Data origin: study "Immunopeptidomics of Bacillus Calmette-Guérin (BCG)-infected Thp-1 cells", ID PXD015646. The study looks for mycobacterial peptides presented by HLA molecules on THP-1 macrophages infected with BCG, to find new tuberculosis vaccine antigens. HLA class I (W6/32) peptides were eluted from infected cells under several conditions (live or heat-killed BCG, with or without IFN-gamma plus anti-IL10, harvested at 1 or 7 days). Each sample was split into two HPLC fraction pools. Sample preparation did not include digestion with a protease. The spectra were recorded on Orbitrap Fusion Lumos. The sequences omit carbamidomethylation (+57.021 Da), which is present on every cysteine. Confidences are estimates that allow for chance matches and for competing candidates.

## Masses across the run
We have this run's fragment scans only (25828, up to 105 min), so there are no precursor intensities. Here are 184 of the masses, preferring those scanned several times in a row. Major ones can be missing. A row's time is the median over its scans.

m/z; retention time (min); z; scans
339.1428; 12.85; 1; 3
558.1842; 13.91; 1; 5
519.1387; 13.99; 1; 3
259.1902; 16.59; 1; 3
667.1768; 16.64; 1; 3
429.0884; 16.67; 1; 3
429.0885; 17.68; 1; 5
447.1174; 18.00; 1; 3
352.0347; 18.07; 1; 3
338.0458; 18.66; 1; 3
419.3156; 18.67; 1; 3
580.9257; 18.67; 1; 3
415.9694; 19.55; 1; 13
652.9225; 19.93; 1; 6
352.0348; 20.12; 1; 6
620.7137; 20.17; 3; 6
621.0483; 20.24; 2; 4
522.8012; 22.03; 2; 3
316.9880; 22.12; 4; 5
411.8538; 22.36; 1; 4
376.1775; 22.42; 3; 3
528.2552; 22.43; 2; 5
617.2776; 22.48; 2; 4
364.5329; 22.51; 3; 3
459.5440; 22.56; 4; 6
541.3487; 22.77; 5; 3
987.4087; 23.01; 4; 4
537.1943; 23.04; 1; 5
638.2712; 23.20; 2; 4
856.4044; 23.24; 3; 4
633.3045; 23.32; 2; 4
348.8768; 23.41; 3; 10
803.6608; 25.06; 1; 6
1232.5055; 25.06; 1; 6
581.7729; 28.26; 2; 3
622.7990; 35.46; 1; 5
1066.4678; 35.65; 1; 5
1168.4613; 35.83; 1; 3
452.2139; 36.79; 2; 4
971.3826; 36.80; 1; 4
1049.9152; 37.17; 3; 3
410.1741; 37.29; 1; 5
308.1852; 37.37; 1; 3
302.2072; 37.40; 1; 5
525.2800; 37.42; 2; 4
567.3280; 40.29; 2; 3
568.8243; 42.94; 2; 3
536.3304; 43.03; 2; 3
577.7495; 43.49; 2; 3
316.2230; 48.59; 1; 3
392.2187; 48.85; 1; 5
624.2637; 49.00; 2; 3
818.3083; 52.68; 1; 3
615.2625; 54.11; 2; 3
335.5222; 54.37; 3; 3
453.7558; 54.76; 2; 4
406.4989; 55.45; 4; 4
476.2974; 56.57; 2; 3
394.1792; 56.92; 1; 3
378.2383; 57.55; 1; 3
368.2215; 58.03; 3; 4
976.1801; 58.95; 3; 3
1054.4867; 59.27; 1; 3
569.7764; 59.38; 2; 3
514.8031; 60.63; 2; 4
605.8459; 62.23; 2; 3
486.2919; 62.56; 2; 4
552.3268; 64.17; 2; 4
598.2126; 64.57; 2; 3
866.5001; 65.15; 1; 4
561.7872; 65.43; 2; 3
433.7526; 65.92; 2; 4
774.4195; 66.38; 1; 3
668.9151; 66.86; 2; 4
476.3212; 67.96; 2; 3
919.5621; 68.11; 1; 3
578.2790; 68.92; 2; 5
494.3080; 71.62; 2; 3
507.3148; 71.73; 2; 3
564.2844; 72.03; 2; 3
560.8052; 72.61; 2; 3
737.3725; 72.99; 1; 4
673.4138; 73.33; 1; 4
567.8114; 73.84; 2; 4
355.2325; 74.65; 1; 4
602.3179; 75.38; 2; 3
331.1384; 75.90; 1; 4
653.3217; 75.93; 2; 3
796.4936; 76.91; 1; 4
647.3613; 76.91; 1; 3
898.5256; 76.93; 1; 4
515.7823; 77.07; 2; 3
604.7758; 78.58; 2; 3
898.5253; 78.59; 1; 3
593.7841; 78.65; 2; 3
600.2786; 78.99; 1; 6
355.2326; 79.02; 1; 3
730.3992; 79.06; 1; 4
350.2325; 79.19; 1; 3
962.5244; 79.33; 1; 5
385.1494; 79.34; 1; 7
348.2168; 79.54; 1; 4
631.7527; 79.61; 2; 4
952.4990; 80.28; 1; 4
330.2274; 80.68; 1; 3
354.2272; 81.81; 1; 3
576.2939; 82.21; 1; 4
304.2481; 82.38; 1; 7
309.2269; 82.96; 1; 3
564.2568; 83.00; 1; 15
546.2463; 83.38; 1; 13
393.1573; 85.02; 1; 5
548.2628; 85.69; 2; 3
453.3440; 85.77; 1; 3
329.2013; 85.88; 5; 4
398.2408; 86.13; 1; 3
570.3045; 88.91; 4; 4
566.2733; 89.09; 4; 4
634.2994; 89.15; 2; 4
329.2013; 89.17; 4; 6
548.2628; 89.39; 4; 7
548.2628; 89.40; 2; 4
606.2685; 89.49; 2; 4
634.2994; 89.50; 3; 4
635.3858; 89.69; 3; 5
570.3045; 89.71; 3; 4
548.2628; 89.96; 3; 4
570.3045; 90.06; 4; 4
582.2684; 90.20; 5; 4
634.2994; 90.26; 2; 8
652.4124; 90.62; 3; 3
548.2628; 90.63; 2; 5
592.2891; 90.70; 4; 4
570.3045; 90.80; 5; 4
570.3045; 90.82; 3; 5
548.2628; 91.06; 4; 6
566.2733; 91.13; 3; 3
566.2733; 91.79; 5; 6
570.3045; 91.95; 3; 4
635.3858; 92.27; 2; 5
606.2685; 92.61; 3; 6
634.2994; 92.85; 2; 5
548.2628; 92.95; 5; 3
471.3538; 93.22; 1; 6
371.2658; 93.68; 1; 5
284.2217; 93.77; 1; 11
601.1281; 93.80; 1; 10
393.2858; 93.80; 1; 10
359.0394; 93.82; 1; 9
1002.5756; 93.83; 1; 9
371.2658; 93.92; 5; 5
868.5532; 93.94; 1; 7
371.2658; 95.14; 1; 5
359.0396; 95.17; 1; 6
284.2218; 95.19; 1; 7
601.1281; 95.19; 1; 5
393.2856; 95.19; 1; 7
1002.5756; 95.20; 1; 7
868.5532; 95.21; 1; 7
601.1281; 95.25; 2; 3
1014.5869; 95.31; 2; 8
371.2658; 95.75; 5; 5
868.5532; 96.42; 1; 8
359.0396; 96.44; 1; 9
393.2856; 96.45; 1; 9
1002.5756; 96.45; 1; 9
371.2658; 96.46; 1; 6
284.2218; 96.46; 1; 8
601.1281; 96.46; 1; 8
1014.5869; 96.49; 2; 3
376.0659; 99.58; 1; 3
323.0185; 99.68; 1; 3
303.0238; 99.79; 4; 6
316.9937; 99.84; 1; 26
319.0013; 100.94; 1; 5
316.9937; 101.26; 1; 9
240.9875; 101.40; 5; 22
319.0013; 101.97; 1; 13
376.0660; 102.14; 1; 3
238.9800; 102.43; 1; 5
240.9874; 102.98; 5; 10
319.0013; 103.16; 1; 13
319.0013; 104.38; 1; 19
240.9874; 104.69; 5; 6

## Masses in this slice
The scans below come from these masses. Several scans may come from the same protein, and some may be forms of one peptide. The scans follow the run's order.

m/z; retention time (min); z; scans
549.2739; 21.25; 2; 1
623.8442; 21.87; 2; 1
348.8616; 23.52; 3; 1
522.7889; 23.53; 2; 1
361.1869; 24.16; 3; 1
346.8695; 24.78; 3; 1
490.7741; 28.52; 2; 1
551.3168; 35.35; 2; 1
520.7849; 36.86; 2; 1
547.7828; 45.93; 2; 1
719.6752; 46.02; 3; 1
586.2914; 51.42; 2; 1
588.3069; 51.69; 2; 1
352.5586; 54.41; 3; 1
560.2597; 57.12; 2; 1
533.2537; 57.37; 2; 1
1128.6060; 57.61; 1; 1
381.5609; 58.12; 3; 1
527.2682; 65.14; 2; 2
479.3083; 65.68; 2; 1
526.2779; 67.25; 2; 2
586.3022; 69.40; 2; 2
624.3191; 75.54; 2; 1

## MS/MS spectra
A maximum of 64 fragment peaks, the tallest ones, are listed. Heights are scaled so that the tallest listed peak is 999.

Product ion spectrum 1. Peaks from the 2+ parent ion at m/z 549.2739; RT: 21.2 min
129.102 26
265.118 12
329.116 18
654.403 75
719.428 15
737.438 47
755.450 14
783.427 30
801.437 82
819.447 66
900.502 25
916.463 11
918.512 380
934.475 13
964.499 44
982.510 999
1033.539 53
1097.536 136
Matched peaks: {"y2": 329.12, "y8": 982.51, "b8": 916.46, "y2-CH4SO": 265.12, "y8-CH4SO": 918.51, "y8-H2O": 964.50, "precursor": 1097.54, "internal PRKGSK": 654.40}
Proposed peptide: DPRKGSKM(+15.99)Y [highly likely]

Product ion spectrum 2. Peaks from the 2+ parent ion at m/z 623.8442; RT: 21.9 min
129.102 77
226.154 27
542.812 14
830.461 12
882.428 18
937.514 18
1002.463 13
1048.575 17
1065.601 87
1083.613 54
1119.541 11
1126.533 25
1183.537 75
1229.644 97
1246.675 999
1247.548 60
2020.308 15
Matched peaks: {"y6": 830.46, "y8": 1083.61, "b7": 937.51, "b8": 1065.60, "b8-NH3": 1048.58, "precursor": 1246.68}
Proposed peptide: YPRQHVRKY [highly likely]

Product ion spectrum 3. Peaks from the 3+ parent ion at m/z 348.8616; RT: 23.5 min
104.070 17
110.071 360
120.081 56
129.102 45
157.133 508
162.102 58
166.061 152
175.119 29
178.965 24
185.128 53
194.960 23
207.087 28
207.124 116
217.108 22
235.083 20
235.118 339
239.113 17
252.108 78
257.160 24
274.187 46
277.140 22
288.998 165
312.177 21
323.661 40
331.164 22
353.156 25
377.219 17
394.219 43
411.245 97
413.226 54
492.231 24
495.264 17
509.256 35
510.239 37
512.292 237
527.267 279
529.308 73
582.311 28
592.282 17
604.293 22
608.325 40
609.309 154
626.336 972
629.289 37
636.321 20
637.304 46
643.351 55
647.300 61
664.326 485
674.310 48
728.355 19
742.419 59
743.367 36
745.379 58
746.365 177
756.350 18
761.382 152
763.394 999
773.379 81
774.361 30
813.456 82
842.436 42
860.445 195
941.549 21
Matched peaks: {"y2": 274.19, "y3": 411.25, "y4": 512.29, "y5": 626.34, "y6": 763.39, "y7": 860.45, "b2": 185.13, "y2-NH3": 257.16, "y3-NH3": 394.22, "y4-NH3": 495.26, "y5-H2O": 608.33, "y5-NH3": 609.31, "y6-H2O": 745.38, "y6-NH3": 746.37, "y7-H2O": 842.44, "a2": 157.13, "internal PH-CO": 207.12, "internal PH": 235.12, "internal TH": 239.11, "internal HN": 252.11, "internal HNT": 353.16, "internal NTHR": 509.26, "internal PHNTHR": 743.37, "immonium H": 110.07}
Proposed peptide: ALPHNTHRV [almost certain]

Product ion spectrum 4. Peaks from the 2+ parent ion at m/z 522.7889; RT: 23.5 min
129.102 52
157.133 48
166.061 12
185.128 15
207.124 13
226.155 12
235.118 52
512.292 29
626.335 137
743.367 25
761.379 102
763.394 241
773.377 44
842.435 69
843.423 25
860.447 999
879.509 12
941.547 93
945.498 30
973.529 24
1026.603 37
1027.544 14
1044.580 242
Same neutral mass as scan 3, in a different charge state and at about the same time. The peaks in common include scan 3's b2, y4, y5, y6 and y7.
Matched peaks: {"y4": 512.29, "y5": 626.34, "y6": 763.39, "y7": 860.45, "y8": 973.53, "b2": 185.13, "y7-H2O": 842.44, "y7-NH3": 843.42, "a2": 157.13, "internal PH-CO": 207.12, "internal PH": 235.12, "internal PHNTHR": 743.37}
Proposed peptide: ALPHNTHRV [almost certain]

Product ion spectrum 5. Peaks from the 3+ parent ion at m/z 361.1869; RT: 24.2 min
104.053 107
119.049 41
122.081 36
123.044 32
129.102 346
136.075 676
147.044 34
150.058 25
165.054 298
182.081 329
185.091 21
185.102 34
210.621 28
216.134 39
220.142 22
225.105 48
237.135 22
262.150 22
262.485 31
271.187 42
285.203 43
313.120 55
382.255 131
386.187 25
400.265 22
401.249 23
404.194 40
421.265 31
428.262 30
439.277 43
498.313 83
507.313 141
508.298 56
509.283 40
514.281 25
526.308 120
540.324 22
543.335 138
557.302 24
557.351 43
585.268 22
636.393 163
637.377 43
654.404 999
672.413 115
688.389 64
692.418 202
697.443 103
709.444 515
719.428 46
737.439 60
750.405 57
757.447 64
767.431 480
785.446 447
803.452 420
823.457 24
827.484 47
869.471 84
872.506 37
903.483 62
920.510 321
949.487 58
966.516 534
Matched peaks: {"y1": 182.08, "y2": 313.12, "y5": 585.27, "y7": 869.47, "y8": 966.52, "y8-NH3": 949.49, "a2": 185.09, "internal PRK": 382.26, "internal KGSK": 401.25, "internal GSKM": 404.19, "internal PRKG": 439.28, "internal PRKGS": 526.31, "internal PRKGSK": 654.40, "immonium M": 104.05, "immonium Y": 136.08}
Proposed peptide: DPRKGSKMY [almost certain]

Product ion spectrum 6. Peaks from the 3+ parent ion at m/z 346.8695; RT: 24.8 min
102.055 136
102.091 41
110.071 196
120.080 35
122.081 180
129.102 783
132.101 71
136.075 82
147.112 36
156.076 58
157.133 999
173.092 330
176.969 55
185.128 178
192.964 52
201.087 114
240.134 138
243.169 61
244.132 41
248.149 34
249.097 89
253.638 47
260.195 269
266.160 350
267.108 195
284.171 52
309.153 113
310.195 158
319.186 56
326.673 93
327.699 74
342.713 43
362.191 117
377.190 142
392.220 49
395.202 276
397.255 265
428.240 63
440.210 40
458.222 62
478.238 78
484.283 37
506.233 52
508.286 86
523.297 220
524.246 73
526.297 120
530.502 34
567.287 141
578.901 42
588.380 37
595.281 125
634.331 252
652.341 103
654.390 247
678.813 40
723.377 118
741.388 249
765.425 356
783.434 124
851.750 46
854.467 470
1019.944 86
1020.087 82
Matched peaks: {"y1": 132.10, "y2": 260.20, "y3": 397.26, "y4": 526.30, "y5": 654.39, "y5^2": 327.70, "y6": 783.43, "y6^2": 392.22, "y7": 854.47, "y8^2": 484.28, "b2": 185.13, "y2-NH3": 243.17, "y4-H2O": 508.29, "y5-NH3^2": 319.19, "y6-H2O": 765.43, "b5-H2O^2": 248.15, "a2": 157.13, "internal KEH-H2O": 377.19, "internal KEH": 395.20, "internal AEKE": 458.22, "internal KEHK": 523.30, "internal EKEH": 524.25, "immonium E": 102.06, "immonium H": 110.07}
Proposed peptide: ALAEKEHKL [almost certain]

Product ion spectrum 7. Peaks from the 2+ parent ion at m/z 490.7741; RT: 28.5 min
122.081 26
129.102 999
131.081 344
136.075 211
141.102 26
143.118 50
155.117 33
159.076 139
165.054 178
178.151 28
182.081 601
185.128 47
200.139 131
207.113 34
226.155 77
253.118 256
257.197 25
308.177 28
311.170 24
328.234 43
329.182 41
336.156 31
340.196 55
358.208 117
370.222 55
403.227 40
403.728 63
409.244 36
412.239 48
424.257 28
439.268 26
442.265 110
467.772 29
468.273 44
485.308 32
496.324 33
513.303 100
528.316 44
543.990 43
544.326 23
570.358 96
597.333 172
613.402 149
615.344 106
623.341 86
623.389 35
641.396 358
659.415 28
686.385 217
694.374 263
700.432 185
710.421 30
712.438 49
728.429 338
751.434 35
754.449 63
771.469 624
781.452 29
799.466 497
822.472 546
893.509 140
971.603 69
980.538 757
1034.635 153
Matched peaks: {"y1": 182.08, "y2": 253.12, "y5": 623.34, "y6": 694.37, "y7": 822.47, "y8": 893.51, "b2": 159.08, "b4": 358.21, "b6": 615.34, "b6^2": 308.18, "b7": 728.43, "b8": 799.47, "y7-NH3^2": 403.23, "b4-H2O": 340.20, "b6-H2O": 597.33, "b7-H2O": 710.42, "b8-H2O": 781.45, "a2": 131.08, "a7": 700.43, "a8": 771.47, "precursor": 980.54, "internal LA": 185.13, "internal AK": 200.14, "internal AKE-H2O": 311.17, "internal KAK": 328.23, "internal AKE": 329.18, "internal AKEL": 442.27, "immonium Y": 136.08}
Proposed peptide: SAKAKELAY [almost certain]

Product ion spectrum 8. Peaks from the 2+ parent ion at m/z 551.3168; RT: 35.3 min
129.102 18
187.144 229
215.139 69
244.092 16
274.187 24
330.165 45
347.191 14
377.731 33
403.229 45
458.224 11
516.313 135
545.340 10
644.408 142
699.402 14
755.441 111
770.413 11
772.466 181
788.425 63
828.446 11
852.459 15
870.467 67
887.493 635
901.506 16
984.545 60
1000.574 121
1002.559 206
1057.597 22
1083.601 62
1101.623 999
Matched peaks: {"y2": 274.19, "y3": 403.23, "y4": 516.31, "y5": 644.41, "y6": 772.47, "y7": 887.49, "y8": 1000.57, "b2": 215.14, "b3": 330.17, "b4": 458.22, "b6": 699.40, "b7": 828.45, "b8": 984.55, "y6-NH3": 755.44, "y6-H2O^2": 377.73, "y7-NH3": 870.47, "a2": 187.14, "precursor": 1101.62, "internal DQ": 244.09}
Proposed peptide: TLDQKIERV [almost certain]

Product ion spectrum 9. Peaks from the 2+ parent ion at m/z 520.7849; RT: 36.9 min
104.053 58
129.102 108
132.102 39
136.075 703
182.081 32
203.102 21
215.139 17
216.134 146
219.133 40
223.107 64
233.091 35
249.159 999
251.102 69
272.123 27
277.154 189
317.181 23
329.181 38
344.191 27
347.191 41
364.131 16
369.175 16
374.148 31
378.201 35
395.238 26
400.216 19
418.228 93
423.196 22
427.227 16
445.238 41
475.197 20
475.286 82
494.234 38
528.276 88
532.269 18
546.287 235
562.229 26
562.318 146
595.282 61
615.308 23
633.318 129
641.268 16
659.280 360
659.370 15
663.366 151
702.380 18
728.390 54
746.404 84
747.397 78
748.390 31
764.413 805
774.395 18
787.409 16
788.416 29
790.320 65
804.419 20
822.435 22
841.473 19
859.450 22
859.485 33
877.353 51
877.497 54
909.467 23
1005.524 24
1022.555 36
Matched peaks: {"y1": 132.10, "y2": 219.13, "y3": 347.19, "y4": 475.29, "y5": 562.32, "y6": 663.37, "y7": 764.41, "y8": 877.50, "b2": 277.15, "b3": 378.20, "b7": 822.44, "b8": 909.47, "y3-H2O": 329.18, "y7-H2O": 746.40, "y8-H2O": 859.49, "b7-H2O": 804.42, "a2": 249.16, "internal TT": 203.10, "internal IT": 215.14, "internal SK": 216.13, "internal TSK": 317.18, "internal SKQ": 344.19, "internal TTSK": 418.23, "internal TSKQ": 445.24, "immonium Y": 136.08}
Proposed peptide: YITTSKQSL [almost certain]

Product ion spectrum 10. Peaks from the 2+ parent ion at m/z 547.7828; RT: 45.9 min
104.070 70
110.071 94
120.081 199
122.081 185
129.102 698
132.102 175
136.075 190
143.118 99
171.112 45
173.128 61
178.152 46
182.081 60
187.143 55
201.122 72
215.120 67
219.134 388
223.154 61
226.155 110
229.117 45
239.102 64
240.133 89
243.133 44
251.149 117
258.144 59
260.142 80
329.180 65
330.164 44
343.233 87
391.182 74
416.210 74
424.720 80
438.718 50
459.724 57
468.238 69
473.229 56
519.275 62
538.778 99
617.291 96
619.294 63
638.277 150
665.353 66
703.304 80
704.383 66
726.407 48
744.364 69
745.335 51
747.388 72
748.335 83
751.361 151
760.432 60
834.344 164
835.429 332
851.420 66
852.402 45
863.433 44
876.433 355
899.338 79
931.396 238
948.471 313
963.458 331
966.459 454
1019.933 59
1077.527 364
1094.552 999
Matched peaks: {"y1": 132.10, "y2": 219.13, "y6": 704.38, "y7": 835.43, "y8": 966.46, "b2": 260.14, "b3": 391.18, "b4": 519.28, "b6": 747.39, "b7": 876.43, "b7^2": 438.72, "b8": 963.46, "y2-H2O": 201.12, "y3-H2O": 330.16, "b8-H2O^2": 473.23, "precursor-H2O^2": 538.78, "precursor": 1094.55}
Proposed peptide: KMMKDLESL [almost certain]

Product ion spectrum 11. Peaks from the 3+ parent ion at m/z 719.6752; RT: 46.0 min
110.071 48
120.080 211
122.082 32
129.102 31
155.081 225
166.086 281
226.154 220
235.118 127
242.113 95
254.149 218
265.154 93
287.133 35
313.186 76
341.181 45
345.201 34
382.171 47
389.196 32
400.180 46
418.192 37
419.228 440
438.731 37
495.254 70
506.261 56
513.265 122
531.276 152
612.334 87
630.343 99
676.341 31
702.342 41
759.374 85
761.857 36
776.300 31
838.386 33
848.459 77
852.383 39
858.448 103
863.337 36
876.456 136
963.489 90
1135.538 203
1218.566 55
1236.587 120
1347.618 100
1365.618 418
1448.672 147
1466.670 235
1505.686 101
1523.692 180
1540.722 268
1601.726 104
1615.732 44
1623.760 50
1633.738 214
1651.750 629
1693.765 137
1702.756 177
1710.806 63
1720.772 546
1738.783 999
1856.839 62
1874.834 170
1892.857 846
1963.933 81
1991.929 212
Matched peaks: {"y1": 166.09, "y2": 265.15, "y4": 419.23, "y5": 506.26, "b2": 235.12, "b6": 676.34, "b7^2": 389.20, "b8": 876.46, "b8^2": 438.73, "b9": 963.49, "b11": 1135.54, "b12": 1236.59, "b13": 1365.62, "b14": 1466.67, "b15": 1523.69, "b16": 1651.75, "b17": 1738.78, "b19": 1892.86, "b20": 1991.93, "b3-H2O": 345.20, "b7-H2O": 759.37, "b8-H2O": 858.45, "b12-H2O": 1218.57, "b13-H2O": 1347.62, "b14-H2O": 1448.67, "b15-H2O": 1505.69, "b16-H2O": 1633.74, "b17-H2O": 1720.77, "b19-H2O": 1874.83, "a8": 848.46, "a16": 1623.76, "a20": 1963.93, "internal PG": 155.08, "internal PK": 226.15, "internal SPG": 242.11, "internal PGV": 254.15, "internal TGQ": 287.13, "internal KPD": 341.18, "immonium H": 110.07, "immonium F": 120.08}
Proposed peptide: HPKPDTTVSGDTETGQSPGVF [almost certain]

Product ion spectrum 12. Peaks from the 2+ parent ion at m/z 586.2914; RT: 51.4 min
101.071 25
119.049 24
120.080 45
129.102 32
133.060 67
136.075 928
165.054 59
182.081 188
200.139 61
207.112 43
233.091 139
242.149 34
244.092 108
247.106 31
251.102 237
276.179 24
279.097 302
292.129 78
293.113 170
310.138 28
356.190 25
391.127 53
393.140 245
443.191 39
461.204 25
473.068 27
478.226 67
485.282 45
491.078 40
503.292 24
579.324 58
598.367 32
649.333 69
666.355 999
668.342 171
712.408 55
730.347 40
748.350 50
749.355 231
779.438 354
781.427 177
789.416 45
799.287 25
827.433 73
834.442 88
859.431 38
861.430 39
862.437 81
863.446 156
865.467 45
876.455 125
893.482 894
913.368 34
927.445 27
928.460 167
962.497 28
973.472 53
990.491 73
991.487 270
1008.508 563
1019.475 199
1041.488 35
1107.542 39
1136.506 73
Matched peaks: {"y1": 182.08, "y2": 310.14, "y4": 579.32, "y5": 666.36, "y6": 779.44, "y7": 893.48, "y8": 1008.51, "b2": 279.10, "b3": 393.14, "b6": 749.36, "b7": 862.44, "b8": 990.49, "y2-H2O": 292.13, "y2-NH3": 293.11, "y5-NH3": 649.33, "y7-NH3": 876.46, "y8-NH3": 991.49, "b8-NH3": 973.47, "a2": 251.10, "a7": 834.44, "a8": 962.50, "internal IQ": 242.15, "internal SRIQ": 485.28, "immonium Q": 101.07, "immonium Y": 136.08}
Proposed peptide: YDNISRIQY [almost certain]

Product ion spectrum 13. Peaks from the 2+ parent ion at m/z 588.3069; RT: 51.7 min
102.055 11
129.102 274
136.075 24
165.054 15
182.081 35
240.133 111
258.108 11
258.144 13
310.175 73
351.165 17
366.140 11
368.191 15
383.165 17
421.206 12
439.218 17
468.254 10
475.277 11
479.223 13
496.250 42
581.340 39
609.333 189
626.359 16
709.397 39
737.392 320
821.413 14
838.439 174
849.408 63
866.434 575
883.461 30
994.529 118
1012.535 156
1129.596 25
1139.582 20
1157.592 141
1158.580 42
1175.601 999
Matched peaks: {"y1": 182.08, "y2": 310.18, "y3": 439.22, "y7^2": 475.28, "b3": 383.17, "b4": 496.25, "b5": 609.33, "b6": 737.39, "b7": 866.43, "b8": 994.53, "y3-H2O": 421.21, "b3-NH3": 366.14, "b4-NH3": 479.22, "b7-NH3": 849.41, "a4": 468.25, "a5": 581.34, "a6": 709.40, "a7": 838.44, "precursor": 1175.60, "internal EK-H2O": 240.13, "internal QE": 258.11, "internal EK": 258.14, "immonium E": 102.06, "immonium Y": 136.08}
Proposed peptide: (-17.03)-QDRLLQEKY [almost certain]

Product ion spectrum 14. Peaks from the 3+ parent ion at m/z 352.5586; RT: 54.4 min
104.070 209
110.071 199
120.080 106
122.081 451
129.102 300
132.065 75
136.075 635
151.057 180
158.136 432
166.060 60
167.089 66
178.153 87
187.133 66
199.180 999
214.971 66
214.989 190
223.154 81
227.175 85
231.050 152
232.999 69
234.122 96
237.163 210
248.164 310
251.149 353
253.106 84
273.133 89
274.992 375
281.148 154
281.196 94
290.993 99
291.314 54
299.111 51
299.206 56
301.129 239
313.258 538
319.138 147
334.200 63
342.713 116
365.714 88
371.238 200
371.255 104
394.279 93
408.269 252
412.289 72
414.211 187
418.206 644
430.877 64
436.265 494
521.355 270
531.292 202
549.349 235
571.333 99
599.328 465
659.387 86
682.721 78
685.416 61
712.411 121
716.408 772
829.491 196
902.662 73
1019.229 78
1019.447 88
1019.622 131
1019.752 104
Matched peaks: {"y2": 281.15, "y3": 418.21, "y4": 531.29, "y5": 659.39, "y6": 716.41, "y7": 829.49, "b2": 227.18, "a2": 199.18, "internal LGK": 299.21, "internal ILGK": 412.29, "internal LHY": 414.21, "internal GKLH": 436.27, "immonium H": 110.07, "immonium Y": 136.08}
Proposed peptide: LILGKLHYV [almost certain]

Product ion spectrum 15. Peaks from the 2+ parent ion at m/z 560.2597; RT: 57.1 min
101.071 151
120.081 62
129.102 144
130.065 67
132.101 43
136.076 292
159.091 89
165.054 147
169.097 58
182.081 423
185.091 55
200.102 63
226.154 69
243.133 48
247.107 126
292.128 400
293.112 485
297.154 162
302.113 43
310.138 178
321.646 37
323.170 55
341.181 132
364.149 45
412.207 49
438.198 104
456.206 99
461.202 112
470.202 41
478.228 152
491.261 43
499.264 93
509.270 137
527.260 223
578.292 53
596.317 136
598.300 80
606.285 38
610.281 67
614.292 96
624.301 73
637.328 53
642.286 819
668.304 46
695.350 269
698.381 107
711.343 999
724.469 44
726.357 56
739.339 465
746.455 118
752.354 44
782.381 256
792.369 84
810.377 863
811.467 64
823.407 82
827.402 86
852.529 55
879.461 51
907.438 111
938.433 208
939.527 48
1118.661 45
Matched peaks: {"y1": 182.08, "y2": 310.14, "y4": 478.23, "b3": 341.18, "b4": 456.21, "b5": 642.29, "b5^2": 321.65, "b6": 739.34, "b7": 810.38, "b8": 938.43, "y2-H2O": 292.13, "y2-NH3": 293.11, "y3-NH3": 364.15, "y4-NH3": 461.20, "b3-H2O": 323.17, "b4-H2O": 438.20, "b7-H2O": 792.37, "a2": 185.09, "a5": 614.29, "a6": 711.34, "a7": 782.38, "internal PA": 169.10, "internal AQ": 200.10, "internal PK": 226.15, "internal PAQ": 297.15, "internal DW": 302.11, "internal DWPA": 470.20, "internal PKDW": 527.26, "internal PKDWPA": 695.35, "immonium Q": 101.07, "immonium Y": 136.08, "immonium W": 159.09}
Proposed peptide: DPKDWPAQY [almost certain]

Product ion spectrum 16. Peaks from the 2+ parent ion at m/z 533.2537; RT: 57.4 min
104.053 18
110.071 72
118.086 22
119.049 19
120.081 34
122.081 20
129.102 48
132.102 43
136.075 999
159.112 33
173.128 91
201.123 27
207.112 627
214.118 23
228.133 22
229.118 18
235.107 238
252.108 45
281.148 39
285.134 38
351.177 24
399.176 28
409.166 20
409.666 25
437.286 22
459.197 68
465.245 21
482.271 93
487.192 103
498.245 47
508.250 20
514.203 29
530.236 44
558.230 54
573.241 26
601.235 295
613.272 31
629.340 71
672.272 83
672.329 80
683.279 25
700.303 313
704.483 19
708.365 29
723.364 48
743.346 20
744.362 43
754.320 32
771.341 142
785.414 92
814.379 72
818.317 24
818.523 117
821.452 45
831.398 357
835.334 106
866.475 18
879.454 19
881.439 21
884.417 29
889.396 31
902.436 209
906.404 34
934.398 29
Matched peaks: {"y1": 132.10, "y4": 482.27, "y5": 629.34, "y6": 744.36, "y7": 831.40, "y8": 902.44, "b2": 235.11, "b7": 835.33, "b8": 934.40, "y4-NH3": 465.25, "y8-H2O": 884.42, "b7-H2O^2": 409.17, "a2": 207.11, "a8": 906.40, "internal NV": 214.12, "internal HN": 252.11, "internal FH": 285.13, "internal HNV": 351.18, "internal FHN": 399.18, "internal SDFH": 487.19, "internal FHNV": 498.25, "internal DFHN": 514.20, "immonium H": 110.07, "immonium F": 120.08, "immonium Y": 136.08}
Proposed peptide: YASDFHNVL [almost certain]

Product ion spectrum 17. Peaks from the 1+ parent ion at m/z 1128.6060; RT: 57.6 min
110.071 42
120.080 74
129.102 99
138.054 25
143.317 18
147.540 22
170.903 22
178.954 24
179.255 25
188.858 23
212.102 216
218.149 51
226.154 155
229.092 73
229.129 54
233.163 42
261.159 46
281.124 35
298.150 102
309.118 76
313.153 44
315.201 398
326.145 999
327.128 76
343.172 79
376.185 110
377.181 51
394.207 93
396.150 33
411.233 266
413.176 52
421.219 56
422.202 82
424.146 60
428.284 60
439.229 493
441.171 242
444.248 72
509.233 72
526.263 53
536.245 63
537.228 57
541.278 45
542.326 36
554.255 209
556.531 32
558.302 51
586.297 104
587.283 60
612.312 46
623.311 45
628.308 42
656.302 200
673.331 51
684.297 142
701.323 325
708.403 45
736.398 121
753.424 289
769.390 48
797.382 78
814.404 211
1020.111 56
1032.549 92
Matched peaks: {"y2": 218.15, "y3": 315.20, "y4": 428.28, "y5": 542.33, "y7": 753.42, "b2": 261.16, "b3": 376.19, "b5": 587.28, "b6": 701.32, "b7": 814.40, "y7-NH3": 736.40, "b6-NH3": 684.30, "b7-NH3": 797.38, "a2": 233.16, "a6": 673.33, "internal PNN": 326.15, "internal DPN": 327.13, "internal PNNI": 439.23, "internal DPNN": 441.17, "immonium F": 120.08}
Proposed peptide: FLDPNNIPKA [almost certain]

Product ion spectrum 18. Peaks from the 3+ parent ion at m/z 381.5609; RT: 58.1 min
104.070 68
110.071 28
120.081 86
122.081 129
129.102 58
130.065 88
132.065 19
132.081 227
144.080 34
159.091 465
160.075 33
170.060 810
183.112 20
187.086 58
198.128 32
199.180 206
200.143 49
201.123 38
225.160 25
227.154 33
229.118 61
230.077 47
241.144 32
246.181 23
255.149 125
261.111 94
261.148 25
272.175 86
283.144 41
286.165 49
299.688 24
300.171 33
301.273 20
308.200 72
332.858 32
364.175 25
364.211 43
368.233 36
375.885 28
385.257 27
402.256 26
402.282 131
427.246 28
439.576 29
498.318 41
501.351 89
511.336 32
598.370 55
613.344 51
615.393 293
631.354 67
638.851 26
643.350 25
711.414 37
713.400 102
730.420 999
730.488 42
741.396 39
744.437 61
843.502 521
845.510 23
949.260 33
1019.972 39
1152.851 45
Matched peaks: {"y2": 246.18, "y3": 402.28, "y4": 501.35, "y5": 615.39, "y5^2": 308.20, "y6": 730.42, "y7": 843.50, "b2": 300.17, "b6": 741.40, "y5-NH3": 598.37, "y5-NH3^2": 299.69, "y6-NH3": 713.40, "a2": 272.18, "a3": 385.26, "precursor-NH3^3": 375.89, "internal LD-CO": 201.12, "internal LD": 229.12, "internal DN": 230.08, "immonium W": 159.09}
Proposed peptide: WLLDNVRKV [almost certain]

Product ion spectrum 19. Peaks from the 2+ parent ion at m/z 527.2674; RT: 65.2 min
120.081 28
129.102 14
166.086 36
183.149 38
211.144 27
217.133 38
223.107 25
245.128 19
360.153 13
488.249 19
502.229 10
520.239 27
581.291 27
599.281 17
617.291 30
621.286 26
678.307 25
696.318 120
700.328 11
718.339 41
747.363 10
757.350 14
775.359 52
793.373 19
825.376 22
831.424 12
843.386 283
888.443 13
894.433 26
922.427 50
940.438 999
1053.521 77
Matched peaks: {"y1": 166.09, "y2": 223.11, "y5": 581.29, "y6": 696.32, "y7": 843.39, "y8": 940.44, "b2": 211.14, "b7": 831.42, "b8": 888.44, "y6-H2O": 678.31, "y7-H2O": 825.38, "y8-H2O": 922.43, "a2": 183.15, "precursor": 1053.52, "internal PF-CO": 217.13, "internal PF": 245.13, "internal PFD": 360.15, "internal PFDK": 488.25, "internal FDKE": 520.24, "internal PFDKE": 617.29, "internal PFDKET": 718.34, "immonium F": 120.08}
Proposed peptide: LPFDKETGF [almost certain]

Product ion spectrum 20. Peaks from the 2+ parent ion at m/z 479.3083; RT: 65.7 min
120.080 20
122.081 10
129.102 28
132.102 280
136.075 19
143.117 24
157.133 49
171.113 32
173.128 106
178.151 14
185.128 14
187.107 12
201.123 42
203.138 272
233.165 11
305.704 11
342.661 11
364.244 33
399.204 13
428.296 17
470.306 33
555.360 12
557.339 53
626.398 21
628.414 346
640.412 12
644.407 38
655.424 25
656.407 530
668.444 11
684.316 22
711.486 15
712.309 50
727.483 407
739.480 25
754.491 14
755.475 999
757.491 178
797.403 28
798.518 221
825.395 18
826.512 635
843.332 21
Matched peaks: {"y1": 132.10, "y2": 203.14, "y6": 644.41, "y7": 757.49, "b2": 201.12, "b4": 470.31, "b5": 557.34, "b6": 656.41, "b7": 755.48, "b8": 826.51, "y2-H2O": 185.13, "y6-H2O": 626.40, "y7-H2O": 739.48, "a2": 173.13, "a6": 628.41, "a7": 727.48, "a8": 798.52, "internal VA-CO": 143.12, "internal VA": 171.11, "internal SV": 187.11}
Proposed peptide: SLIRSVVAL [almost certain]

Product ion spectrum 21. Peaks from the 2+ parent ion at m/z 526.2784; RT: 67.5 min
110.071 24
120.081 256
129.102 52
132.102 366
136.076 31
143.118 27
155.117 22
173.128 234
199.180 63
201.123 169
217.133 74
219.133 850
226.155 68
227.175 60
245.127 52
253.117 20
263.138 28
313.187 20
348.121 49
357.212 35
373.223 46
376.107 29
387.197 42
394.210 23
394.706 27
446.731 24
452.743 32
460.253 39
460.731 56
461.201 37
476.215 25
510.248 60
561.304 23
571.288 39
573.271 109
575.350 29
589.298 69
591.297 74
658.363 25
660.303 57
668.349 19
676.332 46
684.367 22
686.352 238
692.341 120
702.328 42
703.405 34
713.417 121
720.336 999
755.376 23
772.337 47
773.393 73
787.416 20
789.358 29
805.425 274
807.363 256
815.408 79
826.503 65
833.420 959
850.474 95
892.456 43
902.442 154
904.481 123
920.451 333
Matched peaks: {"y1": 132.10, "y2": 219.13, "y8": 904.48, "y8^2": 452.74, "b2": 245.13, "b3": 373.22, "b4": 460.25, "b5": 591.30, "b6": 720.34, "b7": 833.42, "b8": 920.45, "b8^2": 460.73, "y2-H2O": 201.12, "b6-H2O": 702.33, "b7-H2O": 815.41, "b8-H2O": 902.44, "a2": 217.13, "a6": 692.34, "a7": 805.43, "a8": 892.46, "internal PK": 226.16, "internal PKS": 313.19, "internal SME": 348.12, "internal KSME": 476.22, "internal PKSME": 573.27, "internal PKSMEI": 686.35, "immonium F": 120.08}
Proposed peptide: FPKSMEISL [almost certain]

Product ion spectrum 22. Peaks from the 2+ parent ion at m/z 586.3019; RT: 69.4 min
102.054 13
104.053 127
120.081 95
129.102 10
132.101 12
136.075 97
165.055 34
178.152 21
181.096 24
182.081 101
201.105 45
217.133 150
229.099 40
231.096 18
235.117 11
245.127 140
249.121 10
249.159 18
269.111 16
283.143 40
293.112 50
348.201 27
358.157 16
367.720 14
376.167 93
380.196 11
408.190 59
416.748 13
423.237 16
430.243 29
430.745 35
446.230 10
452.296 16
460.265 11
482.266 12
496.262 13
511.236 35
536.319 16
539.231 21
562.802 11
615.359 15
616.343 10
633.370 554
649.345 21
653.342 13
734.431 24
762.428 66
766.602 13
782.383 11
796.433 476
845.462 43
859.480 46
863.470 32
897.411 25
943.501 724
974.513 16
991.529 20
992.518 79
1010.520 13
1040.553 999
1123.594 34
Matched peaks: {"y1": 182.08, "y4": 536.32, "y5": 633.37, "y6": 796.43, "y7": 943.50, "y8": 1040.55, "b2": 229.10, "b3": 376.17, "b4": 539.23, "b7^2": 446.23, "y5-NH3": 616.34, "b3-H2O": 358.16, "a2": 201.11, "a4": 511.24, "internal PF-CO": 217.13, "internal PF": 245.13, "internal PFY": 408.19, "internal PRVV": 452.30, "immonium M": 104.05, "immonium F": 120.08, "immonium Y": 136.08}
Proposed peptide: MPFYPRVVY [almost certain]

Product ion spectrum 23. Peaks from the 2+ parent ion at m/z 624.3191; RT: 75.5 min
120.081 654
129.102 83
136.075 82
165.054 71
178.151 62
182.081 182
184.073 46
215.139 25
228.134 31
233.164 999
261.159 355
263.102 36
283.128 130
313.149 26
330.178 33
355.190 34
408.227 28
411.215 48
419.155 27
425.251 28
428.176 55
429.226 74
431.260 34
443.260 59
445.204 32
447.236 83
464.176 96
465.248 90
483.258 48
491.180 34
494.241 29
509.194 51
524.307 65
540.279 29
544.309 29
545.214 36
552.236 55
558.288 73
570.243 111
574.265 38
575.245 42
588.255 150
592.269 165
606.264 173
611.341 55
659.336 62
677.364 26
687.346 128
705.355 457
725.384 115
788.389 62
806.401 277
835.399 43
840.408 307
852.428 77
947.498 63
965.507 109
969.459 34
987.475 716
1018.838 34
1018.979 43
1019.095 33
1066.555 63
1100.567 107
Matched peaks: {"y1": 182.08, "y2": 283.13, "y4": 524.31, "y5": 611.34, "y6": 725.38, "y7": 840.41, "y8": 987.48, "y8^2": 494.24, "y9": 1100.57, "b2": 261.16, "b3": 408.23, "b7": 852.43, "b8": 965.51, "b8^2": 483.26, "b9": 1066.56, "y8-H2O": 969.46, "b7-NH3": 835.40, "b8-H2O": 947.50, "a2": 233.16, "internal IT": 215.14, "internal FD": 263.10, "internal NSK": 330.18, "internal NSKI": 443.26, "internal DNSK": 445.20, "internal FDNS": 464.18, "immonium F": 120.08, "immonium Y": 136.08}
Proposed peptide: FLFDNSKITY [almost certain]

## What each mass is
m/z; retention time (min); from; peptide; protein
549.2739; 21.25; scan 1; DPRKGSKM(+15.99)Y; SNX9
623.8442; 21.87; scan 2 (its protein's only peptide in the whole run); YPRQHVRKY; HYCC1 (rests on one peptide)
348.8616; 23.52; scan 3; ALPHNTHRV; GPAA1
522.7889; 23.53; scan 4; ALPHNTHRV; GPAA1
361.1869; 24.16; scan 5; DPRKGSKMY; SNX9
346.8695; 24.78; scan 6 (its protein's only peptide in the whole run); ALAEKEHKL; RPRD1A (rests on one peptide)
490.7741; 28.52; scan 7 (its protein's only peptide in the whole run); SAKAKELAY; WARS2 (rests on one peptide)
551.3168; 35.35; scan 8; TLDQKIERV; EMILIN2
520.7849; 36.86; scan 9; YITTSKQSL; SMC1A
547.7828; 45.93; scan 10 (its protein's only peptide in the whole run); KMMKDLESL; STIM2 (rests on one peptide)
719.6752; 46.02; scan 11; HPKPDTTVSGDTETGQSPGVF; EMILIN2
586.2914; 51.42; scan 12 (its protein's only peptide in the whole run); YDNISRIQY; SETDB2 (rests on one peptide)
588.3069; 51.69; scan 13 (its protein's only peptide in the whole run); (-17.03)-QDRLLQEKY; LMO7 (rests on one peptide)
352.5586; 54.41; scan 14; LILGKLHYV; TTC7A
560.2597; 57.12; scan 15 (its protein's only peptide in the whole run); DPKDWPAQY; NSMCE3 (rests on one peptide)
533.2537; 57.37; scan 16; YASDFHNVL; RIMBP3 (or a close relative)
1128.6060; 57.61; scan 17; FLDPNNIPKA; ALG8
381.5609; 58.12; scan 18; WLLDNVRKV; GK (or a close relative)
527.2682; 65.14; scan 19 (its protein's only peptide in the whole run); LPFDKETGF; SLIRP (rests on one peptide)
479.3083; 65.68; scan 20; SLIRSVVAL; PSMD7
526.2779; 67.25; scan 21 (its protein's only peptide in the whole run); FPKSMEISL; AP5M1 (rests on one peptide)
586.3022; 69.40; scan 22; MPFYPRVVY; PRDM1
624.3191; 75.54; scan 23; FLFDNSKITY; IKBKB

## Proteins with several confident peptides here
- Scans 8 and 11: 2 peptides of EMILIN-2 (EMILIN2, Q9BXX0, Homo sapiens). These scans cover residues 232-252 and 411-419 of its 1053 residues.